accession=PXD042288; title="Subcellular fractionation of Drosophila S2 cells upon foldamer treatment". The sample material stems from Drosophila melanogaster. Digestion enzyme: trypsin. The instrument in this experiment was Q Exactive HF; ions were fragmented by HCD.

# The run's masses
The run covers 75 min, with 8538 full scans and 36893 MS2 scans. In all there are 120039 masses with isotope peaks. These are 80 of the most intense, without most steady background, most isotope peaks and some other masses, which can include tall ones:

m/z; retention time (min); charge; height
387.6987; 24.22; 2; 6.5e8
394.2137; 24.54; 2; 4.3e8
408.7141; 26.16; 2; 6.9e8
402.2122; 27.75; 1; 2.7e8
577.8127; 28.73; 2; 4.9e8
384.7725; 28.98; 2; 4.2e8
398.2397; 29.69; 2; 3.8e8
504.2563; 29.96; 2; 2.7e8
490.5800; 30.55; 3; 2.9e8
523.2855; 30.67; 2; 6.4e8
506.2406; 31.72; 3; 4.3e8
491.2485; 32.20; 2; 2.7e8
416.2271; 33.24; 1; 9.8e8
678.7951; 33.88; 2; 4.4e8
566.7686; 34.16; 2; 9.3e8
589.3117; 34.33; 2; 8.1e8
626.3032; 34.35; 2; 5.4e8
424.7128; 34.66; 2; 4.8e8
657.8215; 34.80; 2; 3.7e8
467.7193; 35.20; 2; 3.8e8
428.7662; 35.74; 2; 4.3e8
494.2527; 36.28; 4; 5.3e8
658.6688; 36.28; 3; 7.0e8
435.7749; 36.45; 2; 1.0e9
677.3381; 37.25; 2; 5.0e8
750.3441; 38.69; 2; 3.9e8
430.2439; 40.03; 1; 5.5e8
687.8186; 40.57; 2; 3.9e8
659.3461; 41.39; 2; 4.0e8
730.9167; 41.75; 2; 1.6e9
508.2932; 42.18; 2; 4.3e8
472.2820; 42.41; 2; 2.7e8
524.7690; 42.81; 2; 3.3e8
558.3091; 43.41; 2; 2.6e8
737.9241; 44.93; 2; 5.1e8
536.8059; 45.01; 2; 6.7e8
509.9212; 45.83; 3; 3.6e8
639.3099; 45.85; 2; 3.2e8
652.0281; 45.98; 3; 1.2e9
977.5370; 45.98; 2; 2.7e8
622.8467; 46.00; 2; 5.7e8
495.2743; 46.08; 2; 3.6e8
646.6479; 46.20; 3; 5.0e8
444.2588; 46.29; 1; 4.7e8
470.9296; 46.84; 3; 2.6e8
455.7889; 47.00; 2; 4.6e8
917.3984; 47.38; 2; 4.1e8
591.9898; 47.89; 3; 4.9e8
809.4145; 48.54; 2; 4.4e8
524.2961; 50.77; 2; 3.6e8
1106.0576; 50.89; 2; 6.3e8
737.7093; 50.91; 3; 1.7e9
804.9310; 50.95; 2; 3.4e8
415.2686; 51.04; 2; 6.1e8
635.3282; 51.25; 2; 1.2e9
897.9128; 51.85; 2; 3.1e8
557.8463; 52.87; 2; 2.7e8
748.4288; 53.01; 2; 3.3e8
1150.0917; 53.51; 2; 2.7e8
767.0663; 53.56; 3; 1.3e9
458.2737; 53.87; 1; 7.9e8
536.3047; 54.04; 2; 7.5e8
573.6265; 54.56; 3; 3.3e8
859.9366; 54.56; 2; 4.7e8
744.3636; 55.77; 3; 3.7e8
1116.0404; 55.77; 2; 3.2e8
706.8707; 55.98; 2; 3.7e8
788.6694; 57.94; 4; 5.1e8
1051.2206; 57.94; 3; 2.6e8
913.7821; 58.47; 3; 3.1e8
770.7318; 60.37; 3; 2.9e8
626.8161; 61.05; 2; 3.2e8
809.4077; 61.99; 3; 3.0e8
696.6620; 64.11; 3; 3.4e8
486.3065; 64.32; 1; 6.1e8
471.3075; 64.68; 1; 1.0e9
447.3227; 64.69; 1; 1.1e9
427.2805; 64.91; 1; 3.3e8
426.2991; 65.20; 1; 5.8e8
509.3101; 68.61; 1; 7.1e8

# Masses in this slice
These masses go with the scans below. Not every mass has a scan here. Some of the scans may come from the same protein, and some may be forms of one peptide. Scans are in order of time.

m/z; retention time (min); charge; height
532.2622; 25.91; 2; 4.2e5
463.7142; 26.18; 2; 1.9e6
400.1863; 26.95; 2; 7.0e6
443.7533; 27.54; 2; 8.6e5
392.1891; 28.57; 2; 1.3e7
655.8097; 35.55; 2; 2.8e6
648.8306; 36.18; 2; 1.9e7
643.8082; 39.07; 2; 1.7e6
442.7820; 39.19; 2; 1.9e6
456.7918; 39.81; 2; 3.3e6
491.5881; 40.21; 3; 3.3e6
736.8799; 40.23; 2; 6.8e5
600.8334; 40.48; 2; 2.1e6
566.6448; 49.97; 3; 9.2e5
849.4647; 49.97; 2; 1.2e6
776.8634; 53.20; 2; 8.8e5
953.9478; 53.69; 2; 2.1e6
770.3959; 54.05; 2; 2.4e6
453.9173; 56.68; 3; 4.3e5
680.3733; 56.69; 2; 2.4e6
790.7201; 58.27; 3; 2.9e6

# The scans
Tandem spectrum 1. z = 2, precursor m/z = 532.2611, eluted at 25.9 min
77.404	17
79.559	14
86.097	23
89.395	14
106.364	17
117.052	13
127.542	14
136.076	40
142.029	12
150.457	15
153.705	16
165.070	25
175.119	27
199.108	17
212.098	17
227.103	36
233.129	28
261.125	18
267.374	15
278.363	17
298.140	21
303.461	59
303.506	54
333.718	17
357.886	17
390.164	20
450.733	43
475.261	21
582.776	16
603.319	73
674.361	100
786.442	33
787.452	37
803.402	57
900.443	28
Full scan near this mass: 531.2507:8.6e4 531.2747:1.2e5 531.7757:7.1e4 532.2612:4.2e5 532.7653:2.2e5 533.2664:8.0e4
Shortlist: {"YPEAGAGTAAR": "99%"}
From: glutamyl aminopeptidase (CG32473-RC, C7LAE2)
Fragment matches:
mz,ion
175.119,y1
475.261,y5
603.319,y7
674.361,y8
803.402,y9
900.443,y10
450.733,y10^2+
261.125,b2
390.164,b3
233.129,a2
199.108,PE-CO internal
227.103,PE internal
298.140,PEA internal
136.076,immonium Y

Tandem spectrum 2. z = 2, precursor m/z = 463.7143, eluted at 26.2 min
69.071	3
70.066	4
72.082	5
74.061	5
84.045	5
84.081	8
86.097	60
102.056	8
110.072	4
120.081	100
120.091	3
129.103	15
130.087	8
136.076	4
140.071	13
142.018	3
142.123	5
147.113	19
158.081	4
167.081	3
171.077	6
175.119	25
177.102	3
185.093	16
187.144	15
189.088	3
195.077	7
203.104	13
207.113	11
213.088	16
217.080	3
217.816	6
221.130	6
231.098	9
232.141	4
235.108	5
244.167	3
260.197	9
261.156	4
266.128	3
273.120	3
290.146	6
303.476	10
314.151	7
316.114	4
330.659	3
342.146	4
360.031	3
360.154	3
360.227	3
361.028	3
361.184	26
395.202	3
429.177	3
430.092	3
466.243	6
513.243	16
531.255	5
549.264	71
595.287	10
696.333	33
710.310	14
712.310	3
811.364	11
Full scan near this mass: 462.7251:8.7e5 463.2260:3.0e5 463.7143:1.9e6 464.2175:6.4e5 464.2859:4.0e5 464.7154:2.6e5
Shortlist: {"ETFSTADR": "99%"}
From: glutamyl aminopeptidase (CG32473-RC, C7LAE2)
Fragment matches:
mz,ion
175.119,y1
290.146,y2
361.184,y3
549.264,y5
696.333,y6
231.098,b2
273.120,y2-NH3
531.255,y5-H2O
266.128,y5-H2O^2+
213.088,b2-H2O
360.154,b3-H2O
102.056,a1
203.104,a2
171.077,ST-H2O internal
189.088,ST internal
207.113,FS-CO internal
235.108,FS internal
74.061,immonium T
84.045,immonium E-H2O
120.081,immonium F
Probably co-isolated: ITDEAYGR/2 at m/z 462.72, with y2 232.141, y3 395.202, y4 466.243, y5 595.287, y6 710.310, y7 811.364

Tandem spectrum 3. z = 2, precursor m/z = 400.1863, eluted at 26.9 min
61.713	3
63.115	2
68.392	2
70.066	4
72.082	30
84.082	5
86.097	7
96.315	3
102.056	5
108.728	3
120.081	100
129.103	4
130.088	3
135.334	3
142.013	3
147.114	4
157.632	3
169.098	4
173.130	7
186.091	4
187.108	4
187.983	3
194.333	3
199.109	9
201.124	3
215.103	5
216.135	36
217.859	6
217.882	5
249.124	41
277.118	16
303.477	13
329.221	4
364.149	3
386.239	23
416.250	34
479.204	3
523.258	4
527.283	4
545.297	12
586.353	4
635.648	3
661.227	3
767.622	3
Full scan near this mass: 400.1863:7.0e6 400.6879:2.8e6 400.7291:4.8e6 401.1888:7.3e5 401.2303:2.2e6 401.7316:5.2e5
Shortlist: {"EFSAAM[Oxidation]K": "80%"}
From: Vacuolar protein sorting-associated protein 39 homolog (Vps39, Q9VEA2), if the peptide is right
Fragment matches:
mz,ion
147.114,y1
523.258,y5
277.118,b2
364.149,b3
129.103,y1-H2O
130.088,y1-NH3
102.056,a1
249.124,a2
84.082,immonium K-NH3
120.081,immonium F

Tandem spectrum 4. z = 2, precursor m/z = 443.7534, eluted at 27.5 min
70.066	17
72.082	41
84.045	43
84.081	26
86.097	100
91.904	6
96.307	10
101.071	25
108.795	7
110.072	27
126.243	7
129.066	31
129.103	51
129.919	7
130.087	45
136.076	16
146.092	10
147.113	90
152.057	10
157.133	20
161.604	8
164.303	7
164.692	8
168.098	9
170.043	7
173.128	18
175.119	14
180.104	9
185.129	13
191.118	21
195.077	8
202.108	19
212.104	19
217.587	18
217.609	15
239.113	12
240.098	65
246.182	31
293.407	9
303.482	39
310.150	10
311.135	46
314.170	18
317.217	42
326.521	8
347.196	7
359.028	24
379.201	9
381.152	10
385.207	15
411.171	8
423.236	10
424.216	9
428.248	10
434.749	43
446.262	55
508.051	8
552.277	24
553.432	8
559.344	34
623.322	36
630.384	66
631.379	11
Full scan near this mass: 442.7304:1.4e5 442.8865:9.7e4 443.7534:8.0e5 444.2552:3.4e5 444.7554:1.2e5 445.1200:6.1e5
Shortlist: {"QQALEAVK": "99%"}
From: glutamyl aminopeptidase (CG32473-RC, C7LAE2)
Fragment matches:
mz,ion
147.113,y1
246.182,y2
317.217,y3
446.262,y4
559.344,y5
630.384,y6
129.103,y1-H2O
130.087,y1-NH3
428.248,y4-H2O
239.113,b2-H2O
240.098,b2-NH3
310.150,b3-H2O
311.135,b3-NH3
423.236,b4-H2O
424.216,b4-NH3
552.277,b5-H2O
623.322,b6-H2O
101.071,a1
434.749,parent-H2O^2+
157.133,AL-CO internal
185.129,AL internal
314.170,ALE internal
385.207,ALEA internal
72.082,immonium V
84.045,immonium E-H2O
84.081,immonium K-NH3
86.097,immonium L/I

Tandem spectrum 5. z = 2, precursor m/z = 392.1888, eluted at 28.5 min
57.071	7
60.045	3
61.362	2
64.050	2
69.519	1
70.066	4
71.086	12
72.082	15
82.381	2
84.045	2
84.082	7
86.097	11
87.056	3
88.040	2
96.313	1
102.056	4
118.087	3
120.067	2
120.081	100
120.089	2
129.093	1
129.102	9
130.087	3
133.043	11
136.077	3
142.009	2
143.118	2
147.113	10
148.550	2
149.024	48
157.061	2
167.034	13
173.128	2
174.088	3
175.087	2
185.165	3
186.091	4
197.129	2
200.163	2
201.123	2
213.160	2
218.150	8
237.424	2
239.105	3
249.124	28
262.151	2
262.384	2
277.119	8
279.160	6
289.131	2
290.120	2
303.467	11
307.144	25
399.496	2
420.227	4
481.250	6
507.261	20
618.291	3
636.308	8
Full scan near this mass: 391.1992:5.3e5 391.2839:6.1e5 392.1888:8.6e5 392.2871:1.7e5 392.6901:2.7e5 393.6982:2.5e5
Shortlist: {"EFSAAMK": "70%", "FESAAMK": "5%"}
From: Vacuolar protein sorting-associated protein 39 homolog (Vps39, Q9VEA2), if the peptide is right
Fragment matches under the best match:
mz,ion
147.113,y1
420.227,y4
507.261,y5
277.119,b2
129.102,y1-H2O
130.087,y1-NH3
636.308,y6-H2O
102.056,a1
249.124,a2
60.045,immonium S
84.045,immonium E-H2O
84.082,immonium K-NH3
120.081,immonium F

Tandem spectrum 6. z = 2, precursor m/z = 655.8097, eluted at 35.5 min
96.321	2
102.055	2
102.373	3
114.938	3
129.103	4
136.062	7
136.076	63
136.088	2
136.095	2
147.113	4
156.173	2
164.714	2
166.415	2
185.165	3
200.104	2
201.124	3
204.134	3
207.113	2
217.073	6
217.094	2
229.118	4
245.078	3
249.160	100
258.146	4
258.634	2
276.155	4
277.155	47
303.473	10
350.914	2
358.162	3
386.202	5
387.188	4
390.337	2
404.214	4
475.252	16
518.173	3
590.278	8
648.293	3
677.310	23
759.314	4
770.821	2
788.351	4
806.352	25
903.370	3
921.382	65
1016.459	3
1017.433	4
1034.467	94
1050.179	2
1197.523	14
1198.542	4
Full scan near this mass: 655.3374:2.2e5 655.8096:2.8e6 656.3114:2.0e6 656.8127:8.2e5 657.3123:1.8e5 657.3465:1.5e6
Shortlist: {"LYLDESDAQEK": "99%"}
From: glutamyl aminopeptidase (CG32473-RC, C7LAE2)
Fragment matches:
mz,ion
147.113,y1
276.155,y2
404.214,y3
475.252,y4
590.278,y5
677.310,y6
806.352,y7
921.382,y8
1034.467,y9
1197.523,y10
277.155,b2
129.103,y1-H2O
258.146,y2-H2O
386.202,y3-H2O
387.188,y3-NH3
788.351,y7-H2O
903.370,y8-H2O
1016.459,y9-H2O
249.160,a2
200.104,AQ internal
201.124,LD-CO internal
229.118,LD internal
245.078,DE internal
358.162,LDE internal
102.055,immonium E
136.076,immonium Y

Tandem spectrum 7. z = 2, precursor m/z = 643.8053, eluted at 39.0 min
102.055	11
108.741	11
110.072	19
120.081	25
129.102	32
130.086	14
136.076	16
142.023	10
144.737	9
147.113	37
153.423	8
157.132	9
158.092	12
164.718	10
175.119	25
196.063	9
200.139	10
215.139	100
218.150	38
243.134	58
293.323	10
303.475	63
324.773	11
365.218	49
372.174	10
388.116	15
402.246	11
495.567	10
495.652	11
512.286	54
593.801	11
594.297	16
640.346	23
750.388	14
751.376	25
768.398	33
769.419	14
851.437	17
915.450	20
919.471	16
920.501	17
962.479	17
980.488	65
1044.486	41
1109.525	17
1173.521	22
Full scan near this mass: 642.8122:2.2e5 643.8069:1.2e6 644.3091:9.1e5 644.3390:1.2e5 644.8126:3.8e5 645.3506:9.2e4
Shortlist: {"LEEM[Oxidation]QQFFAK": "99%"}
From: glutamyl aminopeptidase (CG32473-RC, C7LAE2)
Fragment matches:
mz,ion
147.113,y1
218.150,y2
365.218,y3
512.286,y4
640.346,y5
768.398,y6
1044.486,y8
1173.521,y9
243.134,b2
372.174,b3
129.102,y1-H2O
130.086,y1-NH3
200.139,y2-H2O
751.376,y6-NH3
851.437,y7-CH4SO
980.488,y8-CH4SO
1109.525,y9-CH4SO
215.139,a2
102.055,immonium E
120.081,immonium F

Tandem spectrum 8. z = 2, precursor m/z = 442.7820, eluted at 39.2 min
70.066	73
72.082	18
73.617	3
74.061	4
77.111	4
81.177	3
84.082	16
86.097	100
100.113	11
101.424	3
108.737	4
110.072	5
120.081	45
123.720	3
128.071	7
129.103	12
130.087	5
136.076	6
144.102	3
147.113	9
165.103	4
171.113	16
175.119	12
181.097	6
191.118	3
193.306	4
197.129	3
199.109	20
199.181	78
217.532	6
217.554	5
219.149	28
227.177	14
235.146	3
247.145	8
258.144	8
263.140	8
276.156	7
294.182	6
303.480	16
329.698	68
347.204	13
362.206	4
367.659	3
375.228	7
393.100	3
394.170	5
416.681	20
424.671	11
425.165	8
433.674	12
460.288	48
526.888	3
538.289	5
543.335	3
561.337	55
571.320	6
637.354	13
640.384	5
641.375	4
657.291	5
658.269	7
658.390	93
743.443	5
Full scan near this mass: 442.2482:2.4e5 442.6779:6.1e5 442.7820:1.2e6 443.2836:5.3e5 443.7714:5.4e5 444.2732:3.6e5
Shortlist: {"LIPTITAR": "98%"}
From: glutamyl aminopeptidase (CG32473-RC, C7LAE2)
Fragment matches:
mz,ion
175.119,y1
347.204,y3
460.288,y4
561.337,y5
658.390,y6
329.698,y6^2+
227.177,b2
640.384,y6-H2O
199.181,a2
171.113,PT-CO internal
181.097,PT-H2O internal
199.109,PT internal
70.066,immonium P
74.061,immonium T
86.097,immonium L/I

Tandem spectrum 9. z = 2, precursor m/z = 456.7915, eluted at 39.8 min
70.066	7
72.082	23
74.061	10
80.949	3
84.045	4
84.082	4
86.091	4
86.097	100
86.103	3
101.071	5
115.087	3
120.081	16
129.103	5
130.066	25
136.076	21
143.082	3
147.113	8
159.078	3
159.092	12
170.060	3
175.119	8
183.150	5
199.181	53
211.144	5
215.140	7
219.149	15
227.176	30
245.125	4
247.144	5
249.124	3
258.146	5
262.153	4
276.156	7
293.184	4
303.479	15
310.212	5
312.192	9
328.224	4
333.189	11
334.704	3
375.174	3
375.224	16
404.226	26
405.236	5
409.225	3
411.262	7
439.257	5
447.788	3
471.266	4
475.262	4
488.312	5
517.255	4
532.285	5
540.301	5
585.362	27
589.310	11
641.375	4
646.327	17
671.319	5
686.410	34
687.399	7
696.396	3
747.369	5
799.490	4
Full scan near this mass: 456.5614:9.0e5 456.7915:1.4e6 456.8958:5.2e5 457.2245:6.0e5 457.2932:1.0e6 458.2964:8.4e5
Shortlist: {"LLTPIVEK": "99%"}
From: glutamyl aminopeptidase (CG32473-RC, C7LAE2)
Fragment matches:
mz,ion
147.113,y1
276.156,y2
375.224,y3
488.312,y4
585.362,y5
293.184,y5^2+
686.410,y6
799.490,y7
227.176,b2
328.224,b3
129.103,y1-H2O
258.146,y2-H2O
334.704,y6-H2O^2+
310.212,b3-H2O
199.181,a2
447.788,parent-H2O^2+
183.150,PI-CO internal
211.144,PI internal
215.140,LT internal
312.192,LTP internal
411.262,TPIV internal
439.257,PIVE internal
70.066,immonium P
72.082,immonium V
74.061,immonium T
84.045,immonium E-H2O
84.082,immonium K-NH3
86.097,immonium L/I

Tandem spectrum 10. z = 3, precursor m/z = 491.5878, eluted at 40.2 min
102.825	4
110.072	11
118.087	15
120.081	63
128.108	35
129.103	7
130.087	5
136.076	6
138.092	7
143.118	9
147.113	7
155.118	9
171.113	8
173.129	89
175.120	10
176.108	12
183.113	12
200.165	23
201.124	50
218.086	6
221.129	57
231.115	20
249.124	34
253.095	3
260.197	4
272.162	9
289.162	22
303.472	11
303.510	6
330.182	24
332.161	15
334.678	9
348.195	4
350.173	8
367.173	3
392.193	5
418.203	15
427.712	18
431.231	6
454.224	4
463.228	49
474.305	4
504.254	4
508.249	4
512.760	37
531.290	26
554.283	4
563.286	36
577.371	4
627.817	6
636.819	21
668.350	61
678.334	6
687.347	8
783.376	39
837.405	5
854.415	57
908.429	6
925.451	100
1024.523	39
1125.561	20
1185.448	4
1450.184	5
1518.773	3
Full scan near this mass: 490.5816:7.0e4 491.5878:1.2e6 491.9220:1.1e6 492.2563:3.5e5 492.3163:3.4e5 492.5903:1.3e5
Shortlist: {"VTFTVAADHLENR": "99%"}
From: glutamyl aminopeptidase (CG32473-RC, C7LAE2)
Fragment matches:
mz,ion
175.120,y1
289.162,y2
418.203,y3
531.290,y4
668.350,y5
334.678,y5^2+
783.376,y6
392.193,y6^2+
854.415,y7
427.712,y7^2+
925.451,y8
463.228,y8^2+
1024.523,y9
512.760,y9^2+
1125.561,y10
563.286,y10^2+
636.819,y11^2+
687.347,y12^2+
201.124,b2
348.195,b3
908.429,y8-NH3
454.224,y8-H2O^2+
504.254,y9-NH3^2+
554.283,y10-H2O^2+
627.817,y11-H2O^2+
678.334,y12-H2O^2+
183.113,b2-H2O
330.182,b3-H2O
431.231,b4-H2O
173.129,a2
143.118,VA-CO internal
171.113,VA internal
221.129,TF-CO internal
231.115,TF-H2O internal
249.124,TF internal
253.095,DH internal
272.162,TVA internal
332.161,TFT-H2O internal
350.173,TFT internal
110.072,immonium H
120.081,immonium F

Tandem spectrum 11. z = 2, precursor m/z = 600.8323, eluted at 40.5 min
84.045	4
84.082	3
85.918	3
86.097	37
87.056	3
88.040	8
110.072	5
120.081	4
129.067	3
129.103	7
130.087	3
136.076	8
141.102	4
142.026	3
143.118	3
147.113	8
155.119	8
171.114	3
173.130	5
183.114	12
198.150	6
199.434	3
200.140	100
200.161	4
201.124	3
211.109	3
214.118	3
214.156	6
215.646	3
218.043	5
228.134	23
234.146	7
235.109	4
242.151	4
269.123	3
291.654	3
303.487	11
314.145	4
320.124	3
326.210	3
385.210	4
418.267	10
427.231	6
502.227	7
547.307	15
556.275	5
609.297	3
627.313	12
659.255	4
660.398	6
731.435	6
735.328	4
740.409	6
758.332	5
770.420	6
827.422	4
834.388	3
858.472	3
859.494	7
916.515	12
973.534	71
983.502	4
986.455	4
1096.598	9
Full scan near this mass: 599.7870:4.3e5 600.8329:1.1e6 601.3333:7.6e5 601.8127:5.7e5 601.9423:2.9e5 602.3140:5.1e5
Shortlist: {"NIGGGAAIEAISK": "99%"}
From: Deoxyhypusine hydroxylase (nero, Q9V9U4)
Fragment matches:
mz,ion
147.113,y1
234.146,y2
418.267,y4
547.307,y5
660.398,y6
731.435,y7
859.494,y9
916.515,y10
973.534,y11
228.134,b2
129.103,y1-H2O
130.087,y1-NH3
211.109,b2-NH3
87.056,a1
200.140,a2
129.067,GA internal
143.118,IG-CO internal
171.114,IG internal
173.130,IS-CO internal
183.114,IS-H2O internal
201.124,IS internal
385.210,AAIE internal
84.045,immonium E-H2O
84.082,immonium K-NH3
86.097,immonium L/I

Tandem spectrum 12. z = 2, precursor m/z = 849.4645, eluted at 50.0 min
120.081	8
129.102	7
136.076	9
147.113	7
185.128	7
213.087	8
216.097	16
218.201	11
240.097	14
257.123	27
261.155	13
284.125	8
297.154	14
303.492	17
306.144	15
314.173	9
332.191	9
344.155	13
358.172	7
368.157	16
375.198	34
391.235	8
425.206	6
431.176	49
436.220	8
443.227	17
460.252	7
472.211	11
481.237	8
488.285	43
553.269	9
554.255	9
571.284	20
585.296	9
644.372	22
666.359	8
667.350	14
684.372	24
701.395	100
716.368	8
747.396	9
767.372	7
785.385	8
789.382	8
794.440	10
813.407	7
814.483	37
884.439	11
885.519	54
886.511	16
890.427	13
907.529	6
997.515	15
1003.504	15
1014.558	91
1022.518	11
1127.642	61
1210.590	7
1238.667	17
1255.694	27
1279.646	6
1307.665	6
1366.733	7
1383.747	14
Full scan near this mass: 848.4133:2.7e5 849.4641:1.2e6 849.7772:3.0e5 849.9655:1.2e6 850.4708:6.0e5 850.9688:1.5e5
Shortlist: {"VSQQQIEAIGGVLNNK": "99%"}
From: Deoxyhypusine hydroxylase (nero, Q9V9U4)
Fragment matches:
mz,ion
147.113,y1
261.155,y2
375.198,y3
488.285,y4
644.372,y6
701.395,y7
814.483,y8
885.519,y9
1014.558,y10
1127.642,y11
1255.694,y12
1383.747,y13
443.227,b4
571.284,b5
684.372,b6
813.407,b7
884.439,b8
997.515,b9
129.102,y1-H2O
358.172,y3-NH3
1238.667,y12-NH3
1366.733,y13-NH3
747.396,y14-H2O^2+
297.154,b3-H2O
425.206,b4-H2O
553.269,b5-H2O
554.255,b5-NH3
666.359,b6-H2O
667.350,b6-NH3
185.128,AI internal
216.097,SQ internal
257.123,QQ internal
314.173,IEA internal
344.155,SQQ internal

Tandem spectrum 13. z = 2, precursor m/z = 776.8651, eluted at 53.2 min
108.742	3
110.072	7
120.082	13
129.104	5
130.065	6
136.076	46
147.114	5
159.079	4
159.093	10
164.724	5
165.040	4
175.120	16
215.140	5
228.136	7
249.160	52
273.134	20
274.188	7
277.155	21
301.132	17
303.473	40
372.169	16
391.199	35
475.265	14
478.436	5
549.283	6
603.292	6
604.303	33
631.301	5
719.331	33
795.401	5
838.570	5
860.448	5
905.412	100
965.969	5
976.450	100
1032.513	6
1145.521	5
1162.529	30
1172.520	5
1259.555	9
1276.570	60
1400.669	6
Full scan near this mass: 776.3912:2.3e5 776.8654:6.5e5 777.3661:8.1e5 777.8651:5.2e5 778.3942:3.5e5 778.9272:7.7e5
Shortlist: {"YINWAWDESNVR": "99%"}
From: glutamyl aminopeptidase (CG32473-RC, C7LAE2)
Fragment matches:
mz,ion
175.120,y1
274.188,y2
475.265,y4
604.303,y5
719.331,y6
905.412,y7
976.450,y8
1162.529,y9
1276.570,y10
277.155,b2
391.199,b3
1259.555,y10-NH3
249.160,a2
228.136,IN internal
273.134,NW-CO internal
301.132,NW internal
372.169,NWA internal
136.076,immonium Y
159.093,immonium W

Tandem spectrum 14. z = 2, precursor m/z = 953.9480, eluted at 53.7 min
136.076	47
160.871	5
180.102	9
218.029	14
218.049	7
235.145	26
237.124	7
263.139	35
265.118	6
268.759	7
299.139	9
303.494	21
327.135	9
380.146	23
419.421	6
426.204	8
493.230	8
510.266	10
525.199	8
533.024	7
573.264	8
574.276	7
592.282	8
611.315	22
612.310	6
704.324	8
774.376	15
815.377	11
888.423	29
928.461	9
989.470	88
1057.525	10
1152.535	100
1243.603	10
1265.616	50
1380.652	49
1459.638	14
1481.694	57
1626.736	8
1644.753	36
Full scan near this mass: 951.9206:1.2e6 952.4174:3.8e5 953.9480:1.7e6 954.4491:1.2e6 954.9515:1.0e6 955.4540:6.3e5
Shortlist: {"VYYTDLYTNYTTYAR": "99%"}
From: glutamyl aminopeptidase (CG32473-RC, C7LAE2)
Fragment matches:
mz,ion
510.266,y4
611.315,y5
774.376,y6
888.423,y7
989.470,y8
1152.535,y9
1265.616,y10
1380.652,y11
1481.694,y12
1644.753,y13
263.139,b2
426.204,b3
1626.736,y13-H2O
235.145,a2
237.124,YT-CO internal
265.118,YT internal
299.139,YY-CO internal
327.135,YY internal
380.146,YTD internal
493.230,YTDL internal
136.076,immonium Y

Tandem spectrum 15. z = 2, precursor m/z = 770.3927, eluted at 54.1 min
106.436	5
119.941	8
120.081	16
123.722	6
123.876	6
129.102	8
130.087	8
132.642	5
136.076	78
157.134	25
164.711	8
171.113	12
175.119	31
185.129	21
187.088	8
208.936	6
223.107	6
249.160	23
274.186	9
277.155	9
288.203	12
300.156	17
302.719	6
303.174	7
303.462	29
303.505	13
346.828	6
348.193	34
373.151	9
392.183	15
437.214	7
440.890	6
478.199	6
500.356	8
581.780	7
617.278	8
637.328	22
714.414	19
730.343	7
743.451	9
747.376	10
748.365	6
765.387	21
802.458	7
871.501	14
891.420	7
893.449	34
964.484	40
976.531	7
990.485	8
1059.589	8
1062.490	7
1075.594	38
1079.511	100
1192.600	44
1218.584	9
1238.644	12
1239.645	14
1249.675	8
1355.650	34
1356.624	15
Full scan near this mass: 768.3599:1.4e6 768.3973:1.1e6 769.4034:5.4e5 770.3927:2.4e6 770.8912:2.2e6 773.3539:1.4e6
Shortlist: {"AIYLDAQQSLFDR": "99%"}
From: Deoxyhypusine hydroxylase (nero, Q9V9U4)
Fragment matches:
mz,ion
175.119,y1
437.214,y3
637.328,y5
765.387,y6
893.449,y7
964.484,y8
1079.511,y9
1192.600,y10
1355.650,y11
185.129,b2
348.193,b3
990.485,b9
747.376,y6-H2O
748.365,y6-NH3
1062.490,y9-NH3
157.134,a2
249.160,IY-CO internal
277.155,IY internal
300.156,LDA internal
392.183,YLD internal
120.081,immonium F
136.076,immonium Y

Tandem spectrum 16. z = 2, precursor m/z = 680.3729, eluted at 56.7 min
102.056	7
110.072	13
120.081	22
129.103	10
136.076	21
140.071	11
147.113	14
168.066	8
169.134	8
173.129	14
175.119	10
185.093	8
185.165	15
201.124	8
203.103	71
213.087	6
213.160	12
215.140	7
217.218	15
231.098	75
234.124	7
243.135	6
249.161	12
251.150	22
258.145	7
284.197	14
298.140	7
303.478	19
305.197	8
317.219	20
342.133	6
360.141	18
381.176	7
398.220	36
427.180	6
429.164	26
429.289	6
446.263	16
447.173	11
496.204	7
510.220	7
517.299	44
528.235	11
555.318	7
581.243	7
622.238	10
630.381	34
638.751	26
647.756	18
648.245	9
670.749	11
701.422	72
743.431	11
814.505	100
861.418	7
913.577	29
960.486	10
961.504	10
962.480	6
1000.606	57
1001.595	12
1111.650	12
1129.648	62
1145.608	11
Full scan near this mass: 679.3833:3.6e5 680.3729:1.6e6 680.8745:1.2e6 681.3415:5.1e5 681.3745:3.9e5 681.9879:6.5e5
Shortlist: {"TEESVLAIAEGLK": "99%"}
From: Deoxyhypusine hydroxylase (nero, Q9V9U4)
Fragment matches:
mz,ion
147.113,y1
317.219,y3
446.263,y4
517.299,y5
630.381,y6
701.422,y7
814.505,y8
913.577,y9
1000.606,y10
1129.648,y11
231.098,b2
360.141,b3
447.173,b4
129.103,y1-H2O
213.087,b2-H2O
342.133,b3-H2O
429.164,b4-H2O
528.235,b5-H2O
203.103,a2
185.165,VL-CO internal
213.160,VL internal
284.197,VLA internal
102.056,immonium E

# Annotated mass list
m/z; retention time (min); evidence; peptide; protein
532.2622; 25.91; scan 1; YPEAGAGTAAR; glutamyl aminopeptidase (C7LAE2)
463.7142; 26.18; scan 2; ETFSTADR; glutamyl aminopeptidase (C7LAE2)
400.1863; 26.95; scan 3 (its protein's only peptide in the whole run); EFSAAM[Oxidation]K (uncertain); Vps39, if the peptide is right (rests on one peptide)
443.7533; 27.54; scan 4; QQALEAVK; glutamyl aminopeptidase (C7LAE2)
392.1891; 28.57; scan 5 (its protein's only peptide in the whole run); EFSAAMK (uncertain); Vps39, if the peptide is right (rests on one peptide)
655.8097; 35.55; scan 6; LYLDESDAQEK; glutamyl aminopeptidase (C7LAE2)
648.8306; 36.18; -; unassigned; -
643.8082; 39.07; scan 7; LEEM[Oxidation]QQFFAK; glutamyl aminopeptidase (C7LAE2)
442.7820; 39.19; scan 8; LIPTITAR; glutamyl aminopeptidase (C7LAE2)
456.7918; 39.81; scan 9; LLTPIVEK; glutamyl aminopeptidase (C7LAE2)
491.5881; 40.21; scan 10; VTFTVAADHLENR; glutamyl aminopeptidase (C7LAE2)
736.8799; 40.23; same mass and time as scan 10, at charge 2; VTFTVAADHLENR; glutamyl aminopeptidase (C7LAE2)
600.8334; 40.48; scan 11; NIGGGAAIEAISK; nero
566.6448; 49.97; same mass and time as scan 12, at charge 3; VSQQQIEAIGGVLNNK; nero
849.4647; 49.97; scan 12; VSQQQIEAIGGVLNNK; nero
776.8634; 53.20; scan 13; YINWAWDESNVR; glutamyl aminopeptidase (C7LAE2)
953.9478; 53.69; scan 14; VYYTDLYTNYTTYAR; glutamyl aminopeptidase (C7LAE2)
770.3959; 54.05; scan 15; AIYLDAQQSLFDR; nero
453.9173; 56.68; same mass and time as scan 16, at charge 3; TEESVLAIAEGLK; nero
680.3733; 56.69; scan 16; TEESVLAIAEGLK; nero
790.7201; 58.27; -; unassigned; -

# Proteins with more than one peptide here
- Scans 1, 2, 4, 6, 7, 8, 9, 10, 13 and 14: 10 peptides of glutamyl aminopeptidase (CG32473-RC, C7LAE2). These scans cover residues 708-715, 766-780, 782-802, 866-876, 895-906, 952-959 and 966-994 of its 1025 residues.
- Scans 11, 12, 15 and 16: 4 peptides of Deoxyhypusine hydroxylase (nero, Q9V9U4). These scans cover residues 2-17, 33-45, 164-176 and 188-200 of its 302 residues.